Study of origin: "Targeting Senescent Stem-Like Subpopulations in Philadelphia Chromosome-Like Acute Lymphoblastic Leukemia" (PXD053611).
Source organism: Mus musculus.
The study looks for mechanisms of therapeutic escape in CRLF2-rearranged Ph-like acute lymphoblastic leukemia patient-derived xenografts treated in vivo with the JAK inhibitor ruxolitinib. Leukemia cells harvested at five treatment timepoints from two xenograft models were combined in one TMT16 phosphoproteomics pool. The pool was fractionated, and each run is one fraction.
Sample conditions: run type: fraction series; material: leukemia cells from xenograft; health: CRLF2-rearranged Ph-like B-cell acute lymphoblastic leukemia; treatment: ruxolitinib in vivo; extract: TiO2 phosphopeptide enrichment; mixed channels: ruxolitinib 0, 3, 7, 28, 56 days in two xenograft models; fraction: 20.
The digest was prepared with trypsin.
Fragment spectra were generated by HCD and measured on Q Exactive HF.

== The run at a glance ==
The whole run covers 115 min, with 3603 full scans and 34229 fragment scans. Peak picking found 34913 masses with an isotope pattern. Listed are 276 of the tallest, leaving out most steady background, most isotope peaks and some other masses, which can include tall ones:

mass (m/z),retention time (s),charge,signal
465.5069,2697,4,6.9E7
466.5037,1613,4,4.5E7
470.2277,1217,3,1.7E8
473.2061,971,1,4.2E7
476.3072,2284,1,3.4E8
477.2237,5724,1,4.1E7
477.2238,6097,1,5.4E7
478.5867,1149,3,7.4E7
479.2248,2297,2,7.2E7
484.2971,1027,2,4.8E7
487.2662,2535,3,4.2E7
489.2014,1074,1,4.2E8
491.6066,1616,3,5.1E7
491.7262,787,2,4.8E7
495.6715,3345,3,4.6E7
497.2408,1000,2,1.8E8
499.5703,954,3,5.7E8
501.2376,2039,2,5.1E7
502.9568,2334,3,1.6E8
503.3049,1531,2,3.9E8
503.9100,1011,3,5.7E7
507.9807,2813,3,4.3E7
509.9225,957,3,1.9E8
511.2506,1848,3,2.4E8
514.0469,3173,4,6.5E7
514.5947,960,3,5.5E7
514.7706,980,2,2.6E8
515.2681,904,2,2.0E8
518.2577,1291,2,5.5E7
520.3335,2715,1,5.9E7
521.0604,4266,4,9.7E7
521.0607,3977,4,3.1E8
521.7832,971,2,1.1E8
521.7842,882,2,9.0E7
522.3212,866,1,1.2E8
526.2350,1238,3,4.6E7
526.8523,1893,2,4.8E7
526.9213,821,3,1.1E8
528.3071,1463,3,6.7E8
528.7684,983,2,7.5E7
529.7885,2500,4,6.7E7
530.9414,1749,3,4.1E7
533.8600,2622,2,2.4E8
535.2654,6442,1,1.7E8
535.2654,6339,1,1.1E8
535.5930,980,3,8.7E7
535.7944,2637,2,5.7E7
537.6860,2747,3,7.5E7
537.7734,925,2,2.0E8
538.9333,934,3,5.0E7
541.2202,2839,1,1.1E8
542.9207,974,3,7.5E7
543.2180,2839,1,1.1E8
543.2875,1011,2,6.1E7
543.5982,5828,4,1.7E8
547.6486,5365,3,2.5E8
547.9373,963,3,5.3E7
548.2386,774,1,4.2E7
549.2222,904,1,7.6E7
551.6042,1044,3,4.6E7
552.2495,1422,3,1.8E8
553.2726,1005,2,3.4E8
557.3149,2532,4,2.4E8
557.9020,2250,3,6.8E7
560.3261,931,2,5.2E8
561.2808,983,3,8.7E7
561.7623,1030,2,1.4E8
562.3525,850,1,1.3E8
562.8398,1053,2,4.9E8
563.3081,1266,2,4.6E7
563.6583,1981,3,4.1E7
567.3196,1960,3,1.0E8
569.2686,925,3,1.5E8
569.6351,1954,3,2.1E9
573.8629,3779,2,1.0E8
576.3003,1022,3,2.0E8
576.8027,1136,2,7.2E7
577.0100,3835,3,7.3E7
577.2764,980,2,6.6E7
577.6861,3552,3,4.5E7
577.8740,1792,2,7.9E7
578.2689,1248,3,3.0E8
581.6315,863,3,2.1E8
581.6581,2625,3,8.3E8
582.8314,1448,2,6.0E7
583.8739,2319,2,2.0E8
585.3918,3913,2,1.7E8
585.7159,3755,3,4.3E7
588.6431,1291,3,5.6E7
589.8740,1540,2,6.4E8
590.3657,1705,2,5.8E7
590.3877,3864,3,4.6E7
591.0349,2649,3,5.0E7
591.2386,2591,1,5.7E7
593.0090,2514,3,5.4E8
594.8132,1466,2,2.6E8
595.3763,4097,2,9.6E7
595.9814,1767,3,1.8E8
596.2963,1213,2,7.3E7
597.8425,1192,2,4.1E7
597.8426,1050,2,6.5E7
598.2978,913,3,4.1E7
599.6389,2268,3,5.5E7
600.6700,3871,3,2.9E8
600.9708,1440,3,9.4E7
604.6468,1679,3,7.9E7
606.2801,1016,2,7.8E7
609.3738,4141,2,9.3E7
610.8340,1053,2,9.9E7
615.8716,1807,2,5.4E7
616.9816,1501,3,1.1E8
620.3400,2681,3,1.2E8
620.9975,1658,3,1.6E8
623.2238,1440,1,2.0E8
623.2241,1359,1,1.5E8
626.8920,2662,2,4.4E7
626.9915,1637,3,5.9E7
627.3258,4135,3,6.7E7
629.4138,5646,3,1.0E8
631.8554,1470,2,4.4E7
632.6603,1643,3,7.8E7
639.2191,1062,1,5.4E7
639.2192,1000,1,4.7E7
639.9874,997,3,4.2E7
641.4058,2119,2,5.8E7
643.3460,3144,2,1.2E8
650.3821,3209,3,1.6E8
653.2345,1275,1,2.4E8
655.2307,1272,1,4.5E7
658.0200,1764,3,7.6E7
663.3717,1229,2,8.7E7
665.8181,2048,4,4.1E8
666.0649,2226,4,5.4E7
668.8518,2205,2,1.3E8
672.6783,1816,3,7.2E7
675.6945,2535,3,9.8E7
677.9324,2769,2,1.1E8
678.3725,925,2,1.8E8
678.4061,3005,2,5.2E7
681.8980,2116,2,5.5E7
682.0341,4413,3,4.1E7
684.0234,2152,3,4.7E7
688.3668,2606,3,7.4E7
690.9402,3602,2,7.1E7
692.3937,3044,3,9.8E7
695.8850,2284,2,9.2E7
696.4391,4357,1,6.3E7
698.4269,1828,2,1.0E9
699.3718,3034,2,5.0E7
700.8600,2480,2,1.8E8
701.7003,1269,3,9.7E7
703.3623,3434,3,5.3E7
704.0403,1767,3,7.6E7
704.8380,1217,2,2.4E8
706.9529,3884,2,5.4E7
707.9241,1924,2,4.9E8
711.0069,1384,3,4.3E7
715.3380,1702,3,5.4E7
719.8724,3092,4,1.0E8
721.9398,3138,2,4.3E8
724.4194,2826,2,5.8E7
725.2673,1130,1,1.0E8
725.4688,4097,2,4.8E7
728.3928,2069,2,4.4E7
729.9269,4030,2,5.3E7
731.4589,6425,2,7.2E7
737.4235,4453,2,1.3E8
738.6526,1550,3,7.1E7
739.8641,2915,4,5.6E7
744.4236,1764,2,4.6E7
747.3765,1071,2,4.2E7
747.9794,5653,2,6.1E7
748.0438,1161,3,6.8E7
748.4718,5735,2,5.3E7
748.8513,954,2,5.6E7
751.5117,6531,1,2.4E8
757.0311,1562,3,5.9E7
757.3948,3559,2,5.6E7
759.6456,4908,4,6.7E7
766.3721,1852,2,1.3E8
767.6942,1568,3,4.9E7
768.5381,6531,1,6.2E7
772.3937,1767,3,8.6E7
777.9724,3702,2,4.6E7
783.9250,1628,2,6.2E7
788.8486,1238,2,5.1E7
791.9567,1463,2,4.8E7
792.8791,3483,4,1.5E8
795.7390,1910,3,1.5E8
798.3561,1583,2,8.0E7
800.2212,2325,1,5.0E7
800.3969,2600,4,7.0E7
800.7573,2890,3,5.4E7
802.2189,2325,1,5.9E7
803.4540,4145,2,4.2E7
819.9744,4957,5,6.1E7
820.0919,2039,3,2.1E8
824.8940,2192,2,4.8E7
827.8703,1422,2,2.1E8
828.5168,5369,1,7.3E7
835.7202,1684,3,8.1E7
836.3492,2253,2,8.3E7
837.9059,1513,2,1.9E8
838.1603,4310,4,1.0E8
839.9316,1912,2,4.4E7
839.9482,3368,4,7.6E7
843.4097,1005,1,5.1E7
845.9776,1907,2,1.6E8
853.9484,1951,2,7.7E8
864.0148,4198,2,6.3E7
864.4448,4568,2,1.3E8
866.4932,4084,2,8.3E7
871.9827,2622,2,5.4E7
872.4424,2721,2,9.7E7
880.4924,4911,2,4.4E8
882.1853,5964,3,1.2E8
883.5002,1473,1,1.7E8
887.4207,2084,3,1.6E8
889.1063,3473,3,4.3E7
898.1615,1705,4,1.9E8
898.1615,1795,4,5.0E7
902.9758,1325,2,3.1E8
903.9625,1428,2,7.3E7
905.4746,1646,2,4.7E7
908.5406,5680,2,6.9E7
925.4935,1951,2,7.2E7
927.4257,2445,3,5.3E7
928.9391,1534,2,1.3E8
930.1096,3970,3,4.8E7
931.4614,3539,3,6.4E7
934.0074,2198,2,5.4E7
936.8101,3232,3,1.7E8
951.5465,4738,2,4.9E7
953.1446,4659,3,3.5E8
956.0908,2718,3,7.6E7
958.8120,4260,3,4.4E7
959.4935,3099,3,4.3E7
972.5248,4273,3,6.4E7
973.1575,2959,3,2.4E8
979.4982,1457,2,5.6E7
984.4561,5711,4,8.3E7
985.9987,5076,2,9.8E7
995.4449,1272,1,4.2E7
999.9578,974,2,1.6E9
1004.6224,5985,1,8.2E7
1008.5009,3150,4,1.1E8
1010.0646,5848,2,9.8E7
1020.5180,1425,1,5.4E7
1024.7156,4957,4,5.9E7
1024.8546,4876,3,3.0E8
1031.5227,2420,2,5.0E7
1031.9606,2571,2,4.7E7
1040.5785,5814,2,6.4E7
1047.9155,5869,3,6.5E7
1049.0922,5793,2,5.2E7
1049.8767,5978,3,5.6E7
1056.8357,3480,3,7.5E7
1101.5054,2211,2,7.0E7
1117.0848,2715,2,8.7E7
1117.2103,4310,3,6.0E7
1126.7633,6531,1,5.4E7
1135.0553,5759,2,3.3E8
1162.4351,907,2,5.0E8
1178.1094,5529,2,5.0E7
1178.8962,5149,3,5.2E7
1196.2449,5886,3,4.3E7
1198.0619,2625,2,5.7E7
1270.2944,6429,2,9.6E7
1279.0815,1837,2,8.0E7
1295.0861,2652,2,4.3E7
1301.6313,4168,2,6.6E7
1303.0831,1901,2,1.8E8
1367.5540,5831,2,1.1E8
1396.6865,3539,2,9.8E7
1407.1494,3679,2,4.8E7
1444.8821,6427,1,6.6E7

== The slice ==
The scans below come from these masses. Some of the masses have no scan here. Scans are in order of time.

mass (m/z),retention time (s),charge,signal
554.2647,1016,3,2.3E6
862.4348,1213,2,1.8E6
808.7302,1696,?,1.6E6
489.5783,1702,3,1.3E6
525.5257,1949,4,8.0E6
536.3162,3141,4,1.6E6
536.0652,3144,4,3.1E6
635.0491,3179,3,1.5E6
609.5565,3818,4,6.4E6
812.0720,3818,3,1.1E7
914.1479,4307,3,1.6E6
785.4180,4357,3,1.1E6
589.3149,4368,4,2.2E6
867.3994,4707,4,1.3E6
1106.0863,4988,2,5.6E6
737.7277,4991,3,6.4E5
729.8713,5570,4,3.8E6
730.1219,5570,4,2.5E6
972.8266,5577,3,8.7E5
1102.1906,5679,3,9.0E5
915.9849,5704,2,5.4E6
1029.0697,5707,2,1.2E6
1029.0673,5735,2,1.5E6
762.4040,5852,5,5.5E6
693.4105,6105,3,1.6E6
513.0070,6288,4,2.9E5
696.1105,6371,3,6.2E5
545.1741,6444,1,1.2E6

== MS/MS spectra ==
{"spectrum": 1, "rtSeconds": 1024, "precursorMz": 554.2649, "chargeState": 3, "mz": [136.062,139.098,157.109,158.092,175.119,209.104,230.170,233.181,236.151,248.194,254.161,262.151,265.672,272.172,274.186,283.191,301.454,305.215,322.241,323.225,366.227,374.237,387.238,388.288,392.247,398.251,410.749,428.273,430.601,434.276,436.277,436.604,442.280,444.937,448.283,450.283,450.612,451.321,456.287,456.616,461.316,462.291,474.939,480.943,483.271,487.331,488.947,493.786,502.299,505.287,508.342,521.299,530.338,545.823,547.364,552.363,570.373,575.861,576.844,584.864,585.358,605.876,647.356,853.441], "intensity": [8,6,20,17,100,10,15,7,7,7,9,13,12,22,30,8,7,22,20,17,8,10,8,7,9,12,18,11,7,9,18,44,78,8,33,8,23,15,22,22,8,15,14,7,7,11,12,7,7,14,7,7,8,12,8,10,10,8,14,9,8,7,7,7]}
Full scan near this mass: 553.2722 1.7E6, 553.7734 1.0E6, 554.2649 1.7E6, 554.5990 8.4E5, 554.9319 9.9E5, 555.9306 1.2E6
Candidate: not identified

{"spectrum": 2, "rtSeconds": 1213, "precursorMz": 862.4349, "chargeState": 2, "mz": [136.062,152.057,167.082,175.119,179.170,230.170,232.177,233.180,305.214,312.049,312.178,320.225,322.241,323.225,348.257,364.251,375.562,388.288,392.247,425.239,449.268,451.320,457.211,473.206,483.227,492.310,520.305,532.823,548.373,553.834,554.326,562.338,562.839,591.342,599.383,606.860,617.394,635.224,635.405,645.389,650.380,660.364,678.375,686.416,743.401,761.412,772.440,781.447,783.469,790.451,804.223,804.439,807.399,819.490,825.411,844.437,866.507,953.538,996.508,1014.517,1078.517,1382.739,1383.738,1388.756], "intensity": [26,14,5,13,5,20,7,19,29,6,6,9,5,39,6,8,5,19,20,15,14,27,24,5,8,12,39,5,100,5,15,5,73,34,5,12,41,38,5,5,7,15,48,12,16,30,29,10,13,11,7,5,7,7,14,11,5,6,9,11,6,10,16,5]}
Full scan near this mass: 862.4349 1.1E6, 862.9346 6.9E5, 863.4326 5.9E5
Candidate: [TMTpro]-SGAASM[Oxidation]PS[Phospho]SPK[TMTpro]
Match probability: 0.70
Other possibilities: [TMTpro]-SGAASM[Oxidation]PSS[Phospho]PK[TMTpro] (0.30)
Positional isomers that this scan does not fully resolve.
Explained peaks under the best match: 305.214: intact tag; 364.251: a1; 392.247: b1; 449.268: b2; 451.320: y1; 492.310: a3; 520.305: b3; 548.373: y2; 591.342: b4; 617.394: y3-H2O; 635.405: y3; 650.380: a5; 660.364: b5-H2O; 678.375: b5; 761.412: b6-CH4SO; 807.399: b6-H2O; 825.411: b6; 1078.517: b9-H3PO4

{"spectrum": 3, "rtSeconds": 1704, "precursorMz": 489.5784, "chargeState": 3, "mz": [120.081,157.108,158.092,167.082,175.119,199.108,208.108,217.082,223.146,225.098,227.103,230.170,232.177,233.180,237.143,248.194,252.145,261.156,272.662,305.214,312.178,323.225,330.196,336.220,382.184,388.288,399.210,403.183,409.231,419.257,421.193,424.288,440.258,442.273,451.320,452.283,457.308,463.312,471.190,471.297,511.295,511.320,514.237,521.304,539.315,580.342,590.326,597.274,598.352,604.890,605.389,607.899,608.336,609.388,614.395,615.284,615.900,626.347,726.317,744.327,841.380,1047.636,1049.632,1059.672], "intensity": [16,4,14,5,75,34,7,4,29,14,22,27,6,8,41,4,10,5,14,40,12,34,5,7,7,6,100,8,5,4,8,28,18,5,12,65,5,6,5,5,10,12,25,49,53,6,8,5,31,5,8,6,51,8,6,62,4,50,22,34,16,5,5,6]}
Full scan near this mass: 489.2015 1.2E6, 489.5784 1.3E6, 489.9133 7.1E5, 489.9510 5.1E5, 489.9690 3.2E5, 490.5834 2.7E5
Candidate: [TMTpro]-FSSPETDSHR
Match probability: 0.99
Explained peaks: 120.081: F immonium; 157.108: y1-H2O; 158.092: y1-NH3; 175.119: y1; 199.108: int(PE-CO); 217.082: int(TD); 225.098: int(SH); 227.103: int(PE); 305.214: intact tag; 312.178: y2; 382.184: y3-NH3; 399.210: y3; 421.193: y7++; 424.288: a1; 452.283: b1; 511.320: a2; 514.237: y4; 521.304: b2-H2O; 539.315: b2; 597.274: y5-H2O; 598.352: a3; 608.336: b3-H2O; 615.284: y5; 626.347: b3; 726.317: y6-H2O; 744.327: y6; 841.380: y7

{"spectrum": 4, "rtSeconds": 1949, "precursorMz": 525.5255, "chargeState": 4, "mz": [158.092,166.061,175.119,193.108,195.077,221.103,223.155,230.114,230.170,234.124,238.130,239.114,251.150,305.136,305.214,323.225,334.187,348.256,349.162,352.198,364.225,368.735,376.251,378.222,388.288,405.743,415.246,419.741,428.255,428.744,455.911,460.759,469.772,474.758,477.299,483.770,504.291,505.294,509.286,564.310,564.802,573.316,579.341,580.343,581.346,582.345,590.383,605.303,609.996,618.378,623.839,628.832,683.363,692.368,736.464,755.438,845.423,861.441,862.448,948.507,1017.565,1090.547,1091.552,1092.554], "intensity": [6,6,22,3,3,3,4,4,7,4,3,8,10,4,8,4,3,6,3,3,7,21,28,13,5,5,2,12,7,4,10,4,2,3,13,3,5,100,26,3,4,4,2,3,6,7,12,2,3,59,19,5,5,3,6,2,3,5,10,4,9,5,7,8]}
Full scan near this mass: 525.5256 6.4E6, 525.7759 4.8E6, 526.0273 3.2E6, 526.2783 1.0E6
Candidate: [TMTpro]-AEIHTQPS[Phospho]DK[TMTpro]ER
Match probability: 0.98
Explained peaks: 158.092: y1-NH3; 175.119: y1; 221.103: int(HT-H2O); 223.155: int(IH-CO); 230.114: int(TQ); 239.114: int(HT); 251.150: int(IH); 305.214: intact tag; 334.187: int(IHT-H2O); 348.256: a1; 352.198: int(IHT); 368.735: y3++; 376.251: b1; 378.222: b4++; 419.741: b5-H2O++; 428.744: b5++; 460.759: y5-H3PO4++; 477.299: a2; 483.770: b6-H2O++; 505.294: b2; 509.286: y6-H3PO4++; 573.316: y7-H3PO4++; 590.383: a3; 618.378: b3; 623.839: y8-H3PO4++; 692.368: y9-H3PO4++; 736.464: y3; 755.438: b4; 1017.565: y6-H3PO4

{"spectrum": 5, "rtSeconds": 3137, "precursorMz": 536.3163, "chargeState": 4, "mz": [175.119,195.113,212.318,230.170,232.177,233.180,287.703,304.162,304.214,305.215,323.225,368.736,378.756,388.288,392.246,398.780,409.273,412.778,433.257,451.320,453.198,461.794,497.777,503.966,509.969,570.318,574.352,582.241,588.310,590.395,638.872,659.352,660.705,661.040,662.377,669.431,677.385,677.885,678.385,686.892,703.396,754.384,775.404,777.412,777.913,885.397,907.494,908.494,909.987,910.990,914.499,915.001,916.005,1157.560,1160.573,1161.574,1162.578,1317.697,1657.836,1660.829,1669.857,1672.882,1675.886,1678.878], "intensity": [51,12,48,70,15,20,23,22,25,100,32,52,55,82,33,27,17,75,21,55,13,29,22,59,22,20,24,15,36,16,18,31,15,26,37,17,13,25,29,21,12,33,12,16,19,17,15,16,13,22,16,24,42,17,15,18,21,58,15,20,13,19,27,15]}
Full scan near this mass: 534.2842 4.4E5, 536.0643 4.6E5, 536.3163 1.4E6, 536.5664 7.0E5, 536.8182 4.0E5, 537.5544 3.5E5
Candidate: [TMTpro]-SK[TMTpro]PPEEEERK[TMTpro] with an M+1 precursor
Match probability: 0.99
Explained peaks: 304.214: y2++; 305.215: intact tag; 368.736: y3++; 392.246: b1; 412.778: b2++; 433.257: y4++; 451.320: y1; 453.198: int(PPEE); 497.777: y5++; 574.352: b5++; 582.241: int(PPEEE); 590.395: y2-NH3; 638.872: b6++; 659.352: y8++; 703.396: b7++; 1317.697: y8

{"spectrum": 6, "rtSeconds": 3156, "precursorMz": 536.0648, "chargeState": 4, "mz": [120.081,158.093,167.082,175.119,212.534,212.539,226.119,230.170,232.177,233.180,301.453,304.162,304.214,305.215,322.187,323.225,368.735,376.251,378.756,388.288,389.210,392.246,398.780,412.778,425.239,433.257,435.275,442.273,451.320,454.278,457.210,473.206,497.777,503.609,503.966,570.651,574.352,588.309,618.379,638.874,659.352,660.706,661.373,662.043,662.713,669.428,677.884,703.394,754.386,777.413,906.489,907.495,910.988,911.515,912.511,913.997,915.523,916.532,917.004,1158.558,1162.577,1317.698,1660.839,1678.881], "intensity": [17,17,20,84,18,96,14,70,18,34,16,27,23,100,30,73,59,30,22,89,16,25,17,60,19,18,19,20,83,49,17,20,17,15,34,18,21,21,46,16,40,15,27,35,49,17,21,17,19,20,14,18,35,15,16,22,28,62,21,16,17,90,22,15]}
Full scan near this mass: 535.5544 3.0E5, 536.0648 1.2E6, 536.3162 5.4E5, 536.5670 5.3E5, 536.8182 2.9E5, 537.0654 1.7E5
Candidate: [TMTpro]-SK[TMTpro]PPEEEERK[TMTpro]
Match probability: 0.99
Explained peaks: 304.214: y2++; 305.215: intact tag; 368.735: y3++; 392.246: b1; 412.778: b2++; 433.257: y4++; 451.320: y1; 497.777: y5++; 574.352: b5++; 638.874: b6++; 659.352: y8++; 703.394: b7++; 1317.698: y8

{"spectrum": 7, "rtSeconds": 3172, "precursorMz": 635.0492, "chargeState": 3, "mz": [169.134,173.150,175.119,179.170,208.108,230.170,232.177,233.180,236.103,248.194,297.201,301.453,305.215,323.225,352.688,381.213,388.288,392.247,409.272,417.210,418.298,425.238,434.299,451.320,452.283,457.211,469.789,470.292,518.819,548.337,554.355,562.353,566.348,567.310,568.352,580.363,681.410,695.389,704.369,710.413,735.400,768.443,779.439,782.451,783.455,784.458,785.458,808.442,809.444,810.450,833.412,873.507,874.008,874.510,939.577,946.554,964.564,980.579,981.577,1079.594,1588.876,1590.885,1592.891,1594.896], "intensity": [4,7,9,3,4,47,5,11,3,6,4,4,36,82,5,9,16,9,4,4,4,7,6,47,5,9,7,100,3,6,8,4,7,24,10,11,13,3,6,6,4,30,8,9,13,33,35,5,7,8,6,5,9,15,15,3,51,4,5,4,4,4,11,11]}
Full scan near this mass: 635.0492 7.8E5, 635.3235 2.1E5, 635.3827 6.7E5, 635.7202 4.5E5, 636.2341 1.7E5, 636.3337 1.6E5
Candidate: [TMTpro]-SK[TMTpro]DPVSTEK[TMTpro]
Match probability: 0.99
Explained peaks: 305.215: intact tag; 392.247: b1; 451.320: y1; 470.292: b3++; 518.819: b4++; 562.353: y2-H2O; 568.352: b5++; 580.363: y2; 681.410: y3; 768.443: y4; 939.577: b3; 946.554: y6-H2O; 964.564: y6; 1079.594: y7

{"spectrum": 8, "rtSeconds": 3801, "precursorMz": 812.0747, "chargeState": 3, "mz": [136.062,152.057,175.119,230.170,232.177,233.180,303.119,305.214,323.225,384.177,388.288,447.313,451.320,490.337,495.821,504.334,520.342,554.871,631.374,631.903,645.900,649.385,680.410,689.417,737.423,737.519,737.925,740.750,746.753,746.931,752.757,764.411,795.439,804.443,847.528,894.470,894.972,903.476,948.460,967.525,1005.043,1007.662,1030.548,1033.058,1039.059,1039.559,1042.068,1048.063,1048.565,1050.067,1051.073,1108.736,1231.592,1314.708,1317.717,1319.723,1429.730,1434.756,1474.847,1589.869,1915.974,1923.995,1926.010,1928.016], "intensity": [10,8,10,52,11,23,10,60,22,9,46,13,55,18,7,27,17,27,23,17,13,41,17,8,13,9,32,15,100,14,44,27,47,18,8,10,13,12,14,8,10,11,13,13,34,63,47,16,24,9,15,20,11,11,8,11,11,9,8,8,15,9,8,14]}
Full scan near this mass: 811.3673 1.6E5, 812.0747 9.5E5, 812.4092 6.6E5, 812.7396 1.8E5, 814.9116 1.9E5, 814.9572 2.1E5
Candidate: [TMTpro]-K[TMTpro]RNPWS[Phospho]DDES[Phospho]K[TMTpro]
Match probability: 0.99
Explained peaks: 305.214: intact tag; 447.313: b2++; 451.320: y1; 495.821: b3-NH3++; 504.334: b3++; 520.342: y2-H3PO4; 645.900: b5++; 649.385: y3-H3PO4; 680.410: b6-H3PO4++; 737.519: b1; 737.925: b7-H3PO4++; 764.411: y4-H3PO4; 795.439: b8-H3PO4++; 1007.662: b3; 1474.847: b7-H3PO4; 1589.869: b8-H3PO4

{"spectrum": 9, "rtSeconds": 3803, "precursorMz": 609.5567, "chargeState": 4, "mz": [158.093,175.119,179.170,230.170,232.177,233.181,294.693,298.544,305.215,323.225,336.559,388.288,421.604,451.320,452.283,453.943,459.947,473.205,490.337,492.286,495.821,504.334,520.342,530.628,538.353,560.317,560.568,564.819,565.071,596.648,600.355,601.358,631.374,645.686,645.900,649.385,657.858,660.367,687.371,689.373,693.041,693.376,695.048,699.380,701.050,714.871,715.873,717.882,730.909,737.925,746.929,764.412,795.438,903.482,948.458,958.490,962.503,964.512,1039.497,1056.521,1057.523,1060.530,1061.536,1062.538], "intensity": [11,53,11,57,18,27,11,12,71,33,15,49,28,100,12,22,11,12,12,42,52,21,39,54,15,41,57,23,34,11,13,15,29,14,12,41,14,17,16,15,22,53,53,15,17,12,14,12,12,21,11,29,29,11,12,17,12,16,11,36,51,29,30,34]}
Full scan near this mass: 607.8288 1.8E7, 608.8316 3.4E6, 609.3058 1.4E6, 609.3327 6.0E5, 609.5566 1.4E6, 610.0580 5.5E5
Candidate: [TMTpro]-K[TMTpro]RNPWS[Phospho]DDES[Phospho]K[TMTpro] with an M+1 precursor
Match probability: 0.99
Explained peaks: 298.544: b2+++; 305.215: intact tag; 336.559: b3+++; 451.320: y1; 495.821: b3-NH3++; 504.334: b3++; 520.342: y2-H3PO4; 645.900: b5++; 649.385: y3-H3PO4; 737.925: b7-H3PO4++; 764.412: y4-H3PO4; 795.438: b8-H3PO4++

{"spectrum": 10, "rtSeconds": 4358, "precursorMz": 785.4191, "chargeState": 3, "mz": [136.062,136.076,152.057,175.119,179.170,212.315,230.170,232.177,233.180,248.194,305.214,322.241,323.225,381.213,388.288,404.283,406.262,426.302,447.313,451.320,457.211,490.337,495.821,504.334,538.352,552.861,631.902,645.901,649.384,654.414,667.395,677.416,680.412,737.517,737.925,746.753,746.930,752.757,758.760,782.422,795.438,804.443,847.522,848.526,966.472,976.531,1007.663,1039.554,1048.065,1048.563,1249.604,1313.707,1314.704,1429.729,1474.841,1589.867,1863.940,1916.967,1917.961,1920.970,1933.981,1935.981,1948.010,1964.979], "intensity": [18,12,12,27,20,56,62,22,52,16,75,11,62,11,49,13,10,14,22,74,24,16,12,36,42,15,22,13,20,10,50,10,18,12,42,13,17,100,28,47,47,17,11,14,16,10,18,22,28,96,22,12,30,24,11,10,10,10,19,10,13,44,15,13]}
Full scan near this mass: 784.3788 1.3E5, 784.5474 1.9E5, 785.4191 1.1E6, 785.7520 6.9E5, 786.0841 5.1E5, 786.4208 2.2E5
Compared with scan 8, the neutral mass is about 79.97 Da lighter. Recurring here: scan 8's b1, b2++, b3, b3++, b5++ and y1.
Candidate: [TMTpro]-K[TMTpro]RNPWS[Phospho]DDESK[TMTpro]
Match probability: 0.99
Explained peaks: 305.214: intact tag; 447.313: b2++; 451.320: y1; 495.821: b3-NH3++; 504.334: b3++; 538.352: y2; 552.861: b4++; 645.901: b5++; 649.384: y3-H2O; 667.395: y3; 680.412: b6-H3PO4++; 737.517: b1; 737.925: b7-H3PO4++; 752.757: p-H3PO4+++; 782.422: y4; 795.438: b8-H3PO4++; 966.472: y6-H3PO4; 1007.663: b3; 1249.604: y8-H3PO4; 1474.841: b7-H3PO4; 1589.867: b8-H3PO4

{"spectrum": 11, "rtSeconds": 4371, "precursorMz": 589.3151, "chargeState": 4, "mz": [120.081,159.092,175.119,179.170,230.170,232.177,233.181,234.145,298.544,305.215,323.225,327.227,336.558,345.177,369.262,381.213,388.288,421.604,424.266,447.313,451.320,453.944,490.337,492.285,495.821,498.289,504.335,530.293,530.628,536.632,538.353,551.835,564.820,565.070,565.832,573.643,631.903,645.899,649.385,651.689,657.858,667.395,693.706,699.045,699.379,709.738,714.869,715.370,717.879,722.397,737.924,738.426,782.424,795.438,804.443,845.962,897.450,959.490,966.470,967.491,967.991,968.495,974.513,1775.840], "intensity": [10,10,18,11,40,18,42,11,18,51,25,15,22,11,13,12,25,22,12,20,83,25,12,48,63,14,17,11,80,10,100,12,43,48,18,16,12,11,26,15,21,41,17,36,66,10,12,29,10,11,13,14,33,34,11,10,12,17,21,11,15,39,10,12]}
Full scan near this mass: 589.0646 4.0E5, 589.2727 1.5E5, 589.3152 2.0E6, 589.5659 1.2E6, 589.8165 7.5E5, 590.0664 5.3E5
The same neutral mass as scan 10, at another charge and at about the same time. Shared peaks include that scan's b2++, b3++, b5++, y1, y2, y3 and y4.
Candidate: [TMTpro]-K[TMTpro]RNPWS[Phospho]DDESK[TMTpro]
Match probability: 0.99
Explained peaks: 159.092: W immonium; 298.544: b2+++; 305.215: intact tag; 336.558: b3+++; 369.262: b1++; 447.313: b2++; 451.320: y1; 495.821: b3-NH3++; 504.335: b3++; 538.353: y2; 564.820: p-H3PO4++++; 565.070: p-H3PO4++++ isotope; 645.899: b5++; 649.385: y3-H2O; 667.395: y3; 737.924: b7-H3PO4++; 738.426: b7-H3PO4++ isotope; 782.424: y4; 795.438: b8-H3PO4++; 897.450: y5; 966.470: y6-H3PO4

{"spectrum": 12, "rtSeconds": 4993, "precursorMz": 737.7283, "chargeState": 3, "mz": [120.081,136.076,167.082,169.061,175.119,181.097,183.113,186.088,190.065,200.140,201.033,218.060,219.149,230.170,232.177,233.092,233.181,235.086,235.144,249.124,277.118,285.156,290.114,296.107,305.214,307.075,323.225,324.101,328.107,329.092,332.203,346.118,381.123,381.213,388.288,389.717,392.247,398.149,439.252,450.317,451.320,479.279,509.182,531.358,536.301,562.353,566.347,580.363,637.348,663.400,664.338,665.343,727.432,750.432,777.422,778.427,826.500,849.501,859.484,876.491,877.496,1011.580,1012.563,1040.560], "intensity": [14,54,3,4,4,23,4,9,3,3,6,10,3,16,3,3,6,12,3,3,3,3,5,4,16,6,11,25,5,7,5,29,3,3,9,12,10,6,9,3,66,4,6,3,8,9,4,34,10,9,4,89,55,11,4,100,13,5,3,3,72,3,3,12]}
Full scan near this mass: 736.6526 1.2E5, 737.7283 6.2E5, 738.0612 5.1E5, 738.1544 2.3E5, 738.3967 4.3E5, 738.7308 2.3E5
Candidate: [TMTpro]-SSGEIVYC[Carbamidomethyl]GQVFEK[TMTpro]
Match probability: 0.99
Explained peaks: 120.081: F immonium; 136.076: Y immonium; 186.088: int(GQ); 190.065: int(C[Carbamidomethyl]G-CO); 218.060: int(C[Carbamidomethyl]G); 249.124: int(FE-CO); 277.118: int(FE); 285.156: int(GQV); 296.107: int(YC[Carbamidomethyl]-CO); 305.214: intact tag; 324.101: int(YC[Carbamidomethyl]); 346.118: int(C[Carbamidomethyl]GQ); 381.123: int(YC[Carbamidomethyl]G); 392.247: b1; 451.320: y1; 479.279: b2; 509.182: int(YC[Carbamidomethyl]GQ); 536.301: b3; 562.353: y2-H2O; 580.363: y2; 637.348: a4; 665.343: b4; 727.432: y3; 750.432: a5; 778.427: b5; 826.500: y4; 849.501: a6; 859.484: b6-H2O; 877.496: b6; 1011.580: y6; 1012.563: a7; 1040.560: b7

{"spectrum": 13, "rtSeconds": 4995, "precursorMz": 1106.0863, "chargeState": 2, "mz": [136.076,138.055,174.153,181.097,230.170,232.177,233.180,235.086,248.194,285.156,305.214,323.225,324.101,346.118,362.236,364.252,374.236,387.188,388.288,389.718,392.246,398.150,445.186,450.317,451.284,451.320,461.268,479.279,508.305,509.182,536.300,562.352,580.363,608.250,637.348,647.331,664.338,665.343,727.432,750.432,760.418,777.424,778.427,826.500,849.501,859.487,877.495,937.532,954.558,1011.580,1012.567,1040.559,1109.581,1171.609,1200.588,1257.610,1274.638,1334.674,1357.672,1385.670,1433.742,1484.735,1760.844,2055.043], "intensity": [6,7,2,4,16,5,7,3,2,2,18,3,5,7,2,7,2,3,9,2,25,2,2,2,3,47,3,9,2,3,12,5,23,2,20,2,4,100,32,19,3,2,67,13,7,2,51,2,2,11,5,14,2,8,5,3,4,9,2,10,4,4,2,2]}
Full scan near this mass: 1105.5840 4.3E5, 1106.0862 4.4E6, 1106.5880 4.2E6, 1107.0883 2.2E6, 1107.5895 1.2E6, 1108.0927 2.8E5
The same neutral mass as scan 12, at another charge and at about the same time. Recurring here: that scan's b5, b6, b7, y1, y2, y3, y4 and y6.
Candidate: [TMTpro]-SSGEIVYC[Carbamidomethyl]GQVFEK[TMTpro]
Match probability: 0.99
Explained peaks: 136.076: Y immonium; 285.156: int(GQV); 305.214: intact tag; 324.101: int(YC[Carbamidomethyl]); 346.118: int(C[Carbamidomethyl]GQ); 364.252: a1; 387.188: int(SGEI); 392.246: b1; 445.186: int(C[Carbamidomethyl]GQV); 451.284: a2; 451.320: y1; 461.268: b2-H2O; 479.279: b2; 508.305: a3; 509.182: int(YC[Carbamidomethyl]GQ); 536.300: b3; 562.352: y2-H2O; 580.363: y2; 637.348: a4; 647.331: b4-H2O; 665.343: b4; 727.432: y3; 750.432: a5; 760.418: b5-H2O; 778.427: b5; 826.500: y4; 849.501: a6; 859.487: b6-H2O; 877.495: b6; 937.532: y5-NH3; 954.558: y5; 1011.580: y6; 1012.567: a7; 1040.559: b7; 1171.609: y7; 1200.588: b8; 1257.610: b9; 1334.674: y8; 1357.672: a10; 1385.670: b10; 1433.742: y9; 1484.735: b11; 1760.844: b13

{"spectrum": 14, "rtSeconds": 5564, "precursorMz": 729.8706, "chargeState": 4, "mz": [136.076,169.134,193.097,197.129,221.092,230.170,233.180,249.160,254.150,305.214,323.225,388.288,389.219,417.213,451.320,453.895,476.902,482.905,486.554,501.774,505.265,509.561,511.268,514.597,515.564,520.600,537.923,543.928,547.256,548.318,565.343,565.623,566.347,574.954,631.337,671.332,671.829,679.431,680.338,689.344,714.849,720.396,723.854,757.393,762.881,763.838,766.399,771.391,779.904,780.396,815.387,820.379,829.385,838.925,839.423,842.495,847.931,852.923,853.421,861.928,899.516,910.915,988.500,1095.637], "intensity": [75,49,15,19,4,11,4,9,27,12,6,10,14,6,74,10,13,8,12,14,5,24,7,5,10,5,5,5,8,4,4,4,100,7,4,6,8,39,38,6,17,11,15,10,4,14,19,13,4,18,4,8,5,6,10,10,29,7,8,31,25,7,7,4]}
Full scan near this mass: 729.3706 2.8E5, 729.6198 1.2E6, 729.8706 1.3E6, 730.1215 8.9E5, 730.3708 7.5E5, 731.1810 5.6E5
Candidate: [TMTpro]-GRSDRGS[Phospho]GQGDSLYPVGYLDK[TMTpro] with an M+1 precursor
Match probability: 0.90
Other possibilities: [TMTpro]-GRSDRGSGQGDS[Phospho]LYPVGYLDK[TMTpro] with an M+1 precursor (0.05)
Positional isomers that this scan does not fully resolve.
Explained peaks under the best match: 136.076: Y immonium; 169.134: int(PV-CO); 193.097: int(GY-CO); 197.129: int(PV); 221.092: int(GY); 254.150: int(PVG); 305.214: intact tag; 417.213: int(YPVG); 451.320: y1; 486.554: b11+++; 501.774: b7-H3PO4++; 515.564: b12+++; 548.318: y7++; 566.347: y2; 679.431: y3; 680.338: b11-H3PO4++; 720.396: b4; 723.854: b12-H3PO4++; 763.838: b12-H2O++; 780.396: b13-H3PO4++; 820.379: b13-H2O++; 829.385: b13++; 842.495: y4; 861.928: b14-H3PO4++; 899.516: y5; 910.915: b14++; 988.500: b17-H3PO4++; 1095.637: y7

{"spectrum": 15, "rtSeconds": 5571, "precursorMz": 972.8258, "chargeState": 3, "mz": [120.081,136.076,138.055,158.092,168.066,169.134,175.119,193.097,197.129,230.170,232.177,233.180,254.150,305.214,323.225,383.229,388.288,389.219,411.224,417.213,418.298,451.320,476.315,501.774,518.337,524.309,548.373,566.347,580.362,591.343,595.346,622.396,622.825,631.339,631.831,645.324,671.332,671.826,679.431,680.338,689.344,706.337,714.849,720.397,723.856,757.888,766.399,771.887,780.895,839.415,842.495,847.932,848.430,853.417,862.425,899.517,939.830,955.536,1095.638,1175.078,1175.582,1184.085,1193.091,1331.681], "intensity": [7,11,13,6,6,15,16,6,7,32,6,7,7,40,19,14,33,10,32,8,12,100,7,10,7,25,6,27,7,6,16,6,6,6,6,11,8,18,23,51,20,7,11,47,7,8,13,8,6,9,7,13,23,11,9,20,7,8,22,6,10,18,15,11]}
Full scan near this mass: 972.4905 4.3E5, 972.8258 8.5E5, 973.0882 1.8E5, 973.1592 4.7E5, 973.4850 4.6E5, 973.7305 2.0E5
Candidate: [TMTpro]-GRSDRGS[Phospho]GQGDSLYPVGYLDK[TMTpro] with an M+1 precursor
Match probability: 0.90
Other possibilities: [TMTpro]-GRSDRGSGQGDS[Phospho]LYPVGYLDK[TMTpro] with an M+1 precursor (0.10)
Positional isomers that this scan does not fully resolve.
Explained peaks under the best match: 136.076: Y immonium; 169.134: int(PV-CO); 197.129: int(PV); 254.150: int(PVG); 305.214: intact tag; 417.213: int(YPVG); 451.320: y1; 501.774: b7-H3PO4++; 518.337: b2; 566.347: y2; 622.825: b10-H3PO4++; 645.324: int(PVGYLD); 679.431: y3; 680.338: b11-H3PO4++; 720.397: b4; 723.856: b12-H3PO4++; 842.495: y4; 899.517: y5; 939.830: p-H3PO4+++; 1095.638: y7; 1184.085: b20-H3PO4++

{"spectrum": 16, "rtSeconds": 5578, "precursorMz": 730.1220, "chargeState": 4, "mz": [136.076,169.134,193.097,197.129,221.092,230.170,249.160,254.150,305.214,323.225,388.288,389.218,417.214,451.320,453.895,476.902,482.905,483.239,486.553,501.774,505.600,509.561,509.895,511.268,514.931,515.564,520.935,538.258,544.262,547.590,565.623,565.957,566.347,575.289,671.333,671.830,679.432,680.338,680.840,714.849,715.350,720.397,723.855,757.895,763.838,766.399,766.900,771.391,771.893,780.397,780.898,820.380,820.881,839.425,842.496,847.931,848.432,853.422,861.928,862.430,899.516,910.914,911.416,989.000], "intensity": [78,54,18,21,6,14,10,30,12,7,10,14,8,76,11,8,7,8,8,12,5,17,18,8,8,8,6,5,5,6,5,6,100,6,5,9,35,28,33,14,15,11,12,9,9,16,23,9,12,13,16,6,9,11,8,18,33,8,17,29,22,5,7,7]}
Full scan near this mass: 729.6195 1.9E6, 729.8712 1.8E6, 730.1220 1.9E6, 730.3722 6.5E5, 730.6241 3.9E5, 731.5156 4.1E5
Candidate: [TMTpro]-GRSDRGS[Phospho]GQGDSLYPVGYLDK[TMTpro] with an M+2 precursor
Match probability: 0.95
Explained peaks: 136.076: Y immonium; 169.134: int(PV-CO); 193.097: int(GY-CO); 197.129: int(PV); 221.092: int(GY); 254.150: int(PVG); 305.214: intact tag; 417.214: int(YPVG); 451.320: y1; 486.553: b11+++; 501.774: b7-H3PO4++; 515.564: b12+++; 566.347: y2; 679.432: y3; 680.338: b11-H3PO4++; 680.840: b11-H3PO4++ isotope; 720.397: b4; 723.855: b12-H3PO4++; 763.838: b12-H2O++; 780.397: b13-H3PO4++; 780.898: b13-H3PO4++ isotope; 820.380: b13-H2O++; 820.881: b13-H2O++ isotope; 842.496: y4; 861.928: b14-H3PO4++; 862.430: b14-H3PO4++ isotope; 899.516: y5; 910.914: b14++; 911.416: b14++ isotope

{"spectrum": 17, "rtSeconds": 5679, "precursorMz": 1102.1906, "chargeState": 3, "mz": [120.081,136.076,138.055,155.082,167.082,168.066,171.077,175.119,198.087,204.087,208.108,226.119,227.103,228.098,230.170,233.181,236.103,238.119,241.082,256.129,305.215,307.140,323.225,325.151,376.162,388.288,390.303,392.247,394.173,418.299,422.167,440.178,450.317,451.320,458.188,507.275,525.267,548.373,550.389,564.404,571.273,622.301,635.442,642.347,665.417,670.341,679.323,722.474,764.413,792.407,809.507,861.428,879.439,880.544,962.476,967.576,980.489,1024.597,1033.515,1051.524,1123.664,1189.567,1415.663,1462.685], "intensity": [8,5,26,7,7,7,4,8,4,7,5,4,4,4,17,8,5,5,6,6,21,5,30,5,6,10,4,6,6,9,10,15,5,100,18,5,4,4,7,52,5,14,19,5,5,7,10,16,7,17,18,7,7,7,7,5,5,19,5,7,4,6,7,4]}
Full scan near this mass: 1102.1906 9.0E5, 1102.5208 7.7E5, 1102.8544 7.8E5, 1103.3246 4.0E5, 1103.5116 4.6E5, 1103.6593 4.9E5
Candidate: [TMTpro]-SDDGLSTAS[Phospho]S[Phospho]PEPGTSDLVGSASSALK[TMTpro]
Match probability: 0.40
Other possibilities: [TMTpro]-SDDGLSTASS[Phospho]PEPGTS[Phospho]DLVGSASSALK[TMTpro] (0.30); [TMTpro]-SDDGLSTASS[Phospho]PEPGT[Phospho]SDLVGSASSALK[TMTpro] (0.15); [TMTpro]-SDDGLSTAS[Phospho]SPEPGTS[Phospho]DLVGSASSALK[TMTpro] (0.05)
Positional isomers that this scan does not fully resolve.
Explained peaks under the best match: 155.082: int(PG); 227.103: int(PE); 238.119: int(PGT-H2O); 256.129: int(PGT); 305.215: intact tag; 392.247: b1; 451.320: y1; 458.188: int(PGTSD); 507.275: b2; 564.404: y2; 571.273: int(PGTSDL); 622.301: b3; 635.442: y3; 679.323: b4; 722.474: y4; 764.413: a5; 792.407: b5; 809.507: y5; 861.428: b6-H2O; 879.439: b6; 880.544: y6; 962.476: b7-H2O; 967.576: y7; 980.489: b7; 1024.597: y8; 1033.515: b8-H2O; 1051.524: b8; 1123.664: y9

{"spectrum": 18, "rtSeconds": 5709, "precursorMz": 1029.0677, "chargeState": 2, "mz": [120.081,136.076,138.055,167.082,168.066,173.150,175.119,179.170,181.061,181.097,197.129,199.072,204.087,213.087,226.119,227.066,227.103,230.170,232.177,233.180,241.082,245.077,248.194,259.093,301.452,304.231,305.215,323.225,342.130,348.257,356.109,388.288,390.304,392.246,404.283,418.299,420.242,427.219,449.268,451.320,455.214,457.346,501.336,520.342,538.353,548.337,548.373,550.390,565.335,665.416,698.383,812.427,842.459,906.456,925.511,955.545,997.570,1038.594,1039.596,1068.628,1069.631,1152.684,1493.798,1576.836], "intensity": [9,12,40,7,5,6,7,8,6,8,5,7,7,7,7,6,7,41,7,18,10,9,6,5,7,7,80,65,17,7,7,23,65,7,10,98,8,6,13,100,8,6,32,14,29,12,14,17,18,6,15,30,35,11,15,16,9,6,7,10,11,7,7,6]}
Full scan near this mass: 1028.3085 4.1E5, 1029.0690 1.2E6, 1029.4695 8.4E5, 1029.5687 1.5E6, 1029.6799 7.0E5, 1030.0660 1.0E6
Candidate: [TMTpro]-IM[Oxidation]PEDIIINC[Carbamidomethyl]SK[TMTpro]
Match probability: 0.99
Explained peaks: 305.215: intact tag; 342.130: int(PED); 390.304: a1; 418.299: b1; 451.320: y1; 455.214: int(PEDI); 501.336: b2-CH4SO; 520.342: y2-H2O; 538.353: y2; 565.335: b2; 698.383: y3; 812.427: y4; 842.459: b5-CH4SO; 906.456: b5; 925.511: y5; 955.545: b6-CH4SO; 1038.594: y6; 1039.596: y6 isotope; 1068.628: b7-CH4SO; 1069.631: b7-CH4SO isotope

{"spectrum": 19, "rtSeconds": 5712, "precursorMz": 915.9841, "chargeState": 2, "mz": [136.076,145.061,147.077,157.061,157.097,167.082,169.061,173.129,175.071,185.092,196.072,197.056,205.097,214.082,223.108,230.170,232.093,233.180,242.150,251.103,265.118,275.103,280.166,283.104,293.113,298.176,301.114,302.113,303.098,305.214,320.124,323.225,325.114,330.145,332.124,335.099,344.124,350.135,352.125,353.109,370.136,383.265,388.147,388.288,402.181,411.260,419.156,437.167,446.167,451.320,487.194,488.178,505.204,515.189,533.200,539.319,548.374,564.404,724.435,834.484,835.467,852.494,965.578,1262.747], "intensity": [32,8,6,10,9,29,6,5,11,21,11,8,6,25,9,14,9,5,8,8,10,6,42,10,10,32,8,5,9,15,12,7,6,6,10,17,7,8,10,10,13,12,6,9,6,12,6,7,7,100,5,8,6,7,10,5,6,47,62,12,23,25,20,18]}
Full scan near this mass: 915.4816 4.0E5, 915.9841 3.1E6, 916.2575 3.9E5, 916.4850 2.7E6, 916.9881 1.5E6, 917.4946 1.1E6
Candidate: SSGSSYPSLLQC[Carbamidomethyl]LK[TMTpro]
Match probability: 0.99
Explained peaks: 136.076: Y immonium; 145.061: int(SG); 147.077: a2; 157.061: b2-H2O; 157.097: int(PS-CO); 167.082: int(PS-H2O); 175.071: b2; 185.092: int(PS); 214.082: b3-H2O; 223.108: int(SY-CO); 232.093: b3; 242.150: int(LQ); 251.103: int(SY); 280.166: int(PSL-H2O); 298.176: int(PSL); 301.114: b4-H2O; 305.214: intact tag; 388.147: b5-H2O; 402.181: int(LQC[Carbamidomethyl]); 411.260: int(PSLL); 451.320: y1; 539.319: int(PSLLQ); 564.404: y2; 724.435: y3; 834.484: y4-H2O; 835.467: y4-NH3; 852.494: y4; 965.578: y5; 1262.747: y8

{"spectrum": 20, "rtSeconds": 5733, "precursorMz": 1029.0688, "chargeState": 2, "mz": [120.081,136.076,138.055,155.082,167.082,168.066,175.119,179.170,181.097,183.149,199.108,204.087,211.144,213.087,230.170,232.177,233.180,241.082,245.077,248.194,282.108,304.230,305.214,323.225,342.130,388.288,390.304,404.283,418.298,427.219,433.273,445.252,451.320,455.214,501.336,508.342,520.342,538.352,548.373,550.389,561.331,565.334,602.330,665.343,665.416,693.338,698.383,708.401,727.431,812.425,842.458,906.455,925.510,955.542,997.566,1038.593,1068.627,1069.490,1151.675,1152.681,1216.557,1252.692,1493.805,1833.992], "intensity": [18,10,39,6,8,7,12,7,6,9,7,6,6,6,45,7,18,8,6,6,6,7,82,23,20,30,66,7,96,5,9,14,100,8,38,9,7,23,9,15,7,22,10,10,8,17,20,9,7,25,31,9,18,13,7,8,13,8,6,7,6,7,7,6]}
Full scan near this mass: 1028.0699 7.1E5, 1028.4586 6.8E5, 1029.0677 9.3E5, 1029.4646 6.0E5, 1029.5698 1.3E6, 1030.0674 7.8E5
The same precursor as scan 18 and at about the same time. The peaks in common include that scan's b2, b5, y1, y2, y3, y4, y5 and y6.
Candidate: [TMTpro]-IM[Oxidation]PEDIIINC[Carbamidomethyl]SK[TMTpro]
Match probability: 0.99
Explained peaks: 305.214: intact tag; 342.130: int(PED); 390.304: a1; 418.298: b1; 451.320: y1; 455.214: int(PEDI); 501.336: b2-CH4SO; 520.342: y2-H2O; 538.352: y2; 565.334: b2; 698.383: y3; 727.431: b4-CH4SO; 812.425: y4; 842.458: b5-CH4SO; 906.455: b5; 925.510: y5; 955.542: b6-CH4SO; 1038.593: y6; 1068.627: b7-CH4SO; 1151.675: y7; 1152.681: y7 isotope

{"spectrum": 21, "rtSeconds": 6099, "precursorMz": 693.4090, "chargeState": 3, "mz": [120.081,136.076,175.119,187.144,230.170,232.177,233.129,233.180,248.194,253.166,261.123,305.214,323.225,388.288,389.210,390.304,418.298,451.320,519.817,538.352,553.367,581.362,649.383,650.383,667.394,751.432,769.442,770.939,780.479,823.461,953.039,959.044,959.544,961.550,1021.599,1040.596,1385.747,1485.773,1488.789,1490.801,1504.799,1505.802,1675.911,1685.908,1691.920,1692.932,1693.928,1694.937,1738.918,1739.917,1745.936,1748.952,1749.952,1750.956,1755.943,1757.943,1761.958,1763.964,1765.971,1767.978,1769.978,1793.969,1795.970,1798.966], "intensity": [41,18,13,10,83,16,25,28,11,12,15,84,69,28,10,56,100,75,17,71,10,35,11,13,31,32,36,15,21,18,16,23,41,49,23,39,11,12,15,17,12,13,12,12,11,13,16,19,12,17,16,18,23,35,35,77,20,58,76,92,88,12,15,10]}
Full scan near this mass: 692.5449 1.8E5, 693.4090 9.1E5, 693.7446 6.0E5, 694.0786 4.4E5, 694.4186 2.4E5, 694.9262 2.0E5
Candidate: [TMTpro]-LYSTIRPYLESK[TMTpro]
Match probability: 0.99
Explained peaks: 136.076: Y immonium; 305.214: intact tag; 390.304: a1; 418.298: b1; 451.320: y1; 519.817: b6++; 538.352: y2; 553.367: a2; 581.362: b2; 649.383: y3-H2O; 650.383: b3-H2O; 667.394: y3; 751.432: b4-H2O; 769.442: b4; 770.939: b10++; 780.479: y4; 1021.599: b6-NH3; 1040.596: y6

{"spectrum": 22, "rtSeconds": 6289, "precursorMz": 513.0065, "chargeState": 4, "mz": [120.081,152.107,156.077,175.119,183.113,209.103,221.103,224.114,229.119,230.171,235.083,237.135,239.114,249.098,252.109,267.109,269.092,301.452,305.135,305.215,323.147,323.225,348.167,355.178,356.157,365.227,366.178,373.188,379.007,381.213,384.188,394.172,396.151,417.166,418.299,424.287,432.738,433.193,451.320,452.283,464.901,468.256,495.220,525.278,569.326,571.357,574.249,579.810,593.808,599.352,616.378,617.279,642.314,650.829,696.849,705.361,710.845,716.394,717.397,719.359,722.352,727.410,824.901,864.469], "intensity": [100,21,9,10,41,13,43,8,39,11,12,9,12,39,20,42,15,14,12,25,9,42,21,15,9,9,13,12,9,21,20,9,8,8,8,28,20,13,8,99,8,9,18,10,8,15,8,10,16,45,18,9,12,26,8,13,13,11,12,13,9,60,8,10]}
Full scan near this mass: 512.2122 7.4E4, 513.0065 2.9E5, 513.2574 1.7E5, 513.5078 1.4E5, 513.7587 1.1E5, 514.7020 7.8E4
Candidate: [TMTpro]-FFQHANHNHVEHEV
Match probability: 0.99
Explained peaks: 120.081: F immonium; 209.103: int(HA); 224.114: int(NH-CO); 229.119: y2-H2O; 237.135: int(HV); 239.114: int(EH-CO); 249.098: int(EH-H2O); 252.109: int(NH); 267.109: int(EH); 305.215: intact tag; 323.147: int(HAN); 366.178: y3-H2O; 384.188: y3; 396.151: int(EHE); 424.287: a1; 432.738: b4++; 452.283: b1; 468.256: b5++; 495.220: y4-H2O; 525.278: b6++; 571.357: a2; 593.808: b7++; 599.352: b2; 642.314: b8-NH3++; 650.829: b8++; 710.845: b9-NH3++; 719.359: b9++; 727.410: b3; 824.901: b11-NH3++; 864.469: b4

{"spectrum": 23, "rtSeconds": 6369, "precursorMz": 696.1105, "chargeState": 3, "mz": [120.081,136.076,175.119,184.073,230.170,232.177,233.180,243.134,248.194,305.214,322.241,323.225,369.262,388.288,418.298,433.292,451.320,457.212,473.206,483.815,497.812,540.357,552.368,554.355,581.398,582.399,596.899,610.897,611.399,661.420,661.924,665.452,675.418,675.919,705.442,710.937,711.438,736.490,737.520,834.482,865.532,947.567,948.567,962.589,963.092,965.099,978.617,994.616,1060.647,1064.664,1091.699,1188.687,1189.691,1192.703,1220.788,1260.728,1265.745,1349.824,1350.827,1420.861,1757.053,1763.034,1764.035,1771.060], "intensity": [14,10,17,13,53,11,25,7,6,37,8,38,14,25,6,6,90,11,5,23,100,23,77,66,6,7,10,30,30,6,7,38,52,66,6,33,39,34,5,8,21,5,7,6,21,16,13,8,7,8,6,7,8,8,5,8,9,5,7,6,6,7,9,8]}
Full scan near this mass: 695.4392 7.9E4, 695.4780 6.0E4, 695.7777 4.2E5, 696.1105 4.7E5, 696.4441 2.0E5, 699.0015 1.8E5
Candidate: not identified

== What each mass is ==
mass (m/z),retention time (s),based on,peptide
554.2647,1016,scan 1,unknown
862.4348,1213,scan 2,[TMTpro]-SGAASM[Oxidation]PS[Phospho]SPK[TMTpro] (site uncertain)
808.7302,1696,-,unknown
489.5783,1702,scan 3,[TMTpro]-FSSPETDSHR
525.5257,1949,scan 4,[TMTpro]-AEIHTQPS[Phospho]DK[TMTpro]ER
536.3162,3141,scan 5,[TMTpro]-SK[TMTpro]PPEEEERK[TMTpro] with an M+1 precursor
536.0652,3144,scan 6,[TMTpro]-SK[TMTpro]PPEEEERK[TMTpro]
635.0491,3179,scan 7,[TMTpro]-SK[TMTpro]DPVSTEK[TMTpro]
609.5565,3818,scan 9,[TMTpro]-K[TMTpro]RNPWS[Phospho]DDES[Phospho]K[TMTpro] with an M+1 precursor
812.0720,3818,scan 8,[TMTpro]-K[TMTpro]RNPWS[Phospho]DDES[Phospho]K[TMTpro]
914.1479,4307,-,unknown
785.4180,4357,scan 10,[TMTpro]-K[TMTpro]RNPWS[Phospho]DDESK[TMTpro]
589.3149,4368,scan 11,[TMTpro]-K[TMTpro]RNPWS[Phospho]DDESK[TMTpro]
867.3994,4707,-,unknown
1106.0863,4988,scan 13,[TMTpro]-SSGEIVYC[Carbamidomethyl]GQVFEK[TMTpro]
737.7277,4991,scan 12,[TMTpro]-SSGEIVYC[Carbamidomethyl]GQVFEK[TMTpro]
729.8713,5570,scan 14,[TMTpro]-GRSDRGS[Phospho]GQGDSLYPVGYLDK[TMTpro] with an M+1 precursor (site uncertain)
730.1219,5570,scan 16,[TMTpro]-GRSDRGS[Phospho]GQGDSLYPVGYLDK[TMTpro] with an M+2 precursor
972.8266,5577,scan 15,[TMTpro]-GRSDRGS[Phospho]GQGDSLYPVGYLDK[TMTpro] with an M+1 precursor (site uncertain)
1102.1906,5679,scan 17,[TMTpro]-SDDGLSTAS[Phospho]S[Phospho]PEPGTSDLVGSASSALK[TMTpro] (site uncertain)
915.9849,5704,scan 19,SSGSSYPSLLQC[Carbamidomethyl]LK[TMTpro]
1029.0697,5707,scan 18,[TMTpro]-IM[Oxidation]PEDIIINC[Carbamidomethyl]SK[TMTpro]
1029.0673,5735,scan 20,[TMTpro]-IM[Oxidation]PEDIIINC[Carbamidomethyl]SK[TMTpro]
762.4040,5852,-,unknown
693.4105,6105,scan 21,[TMTpro]-LYSTIRPYLESK[TMTpro]
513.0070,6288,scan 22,[TMTpro]-FFQHANHNHVEHEV
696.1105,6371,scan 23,unknown
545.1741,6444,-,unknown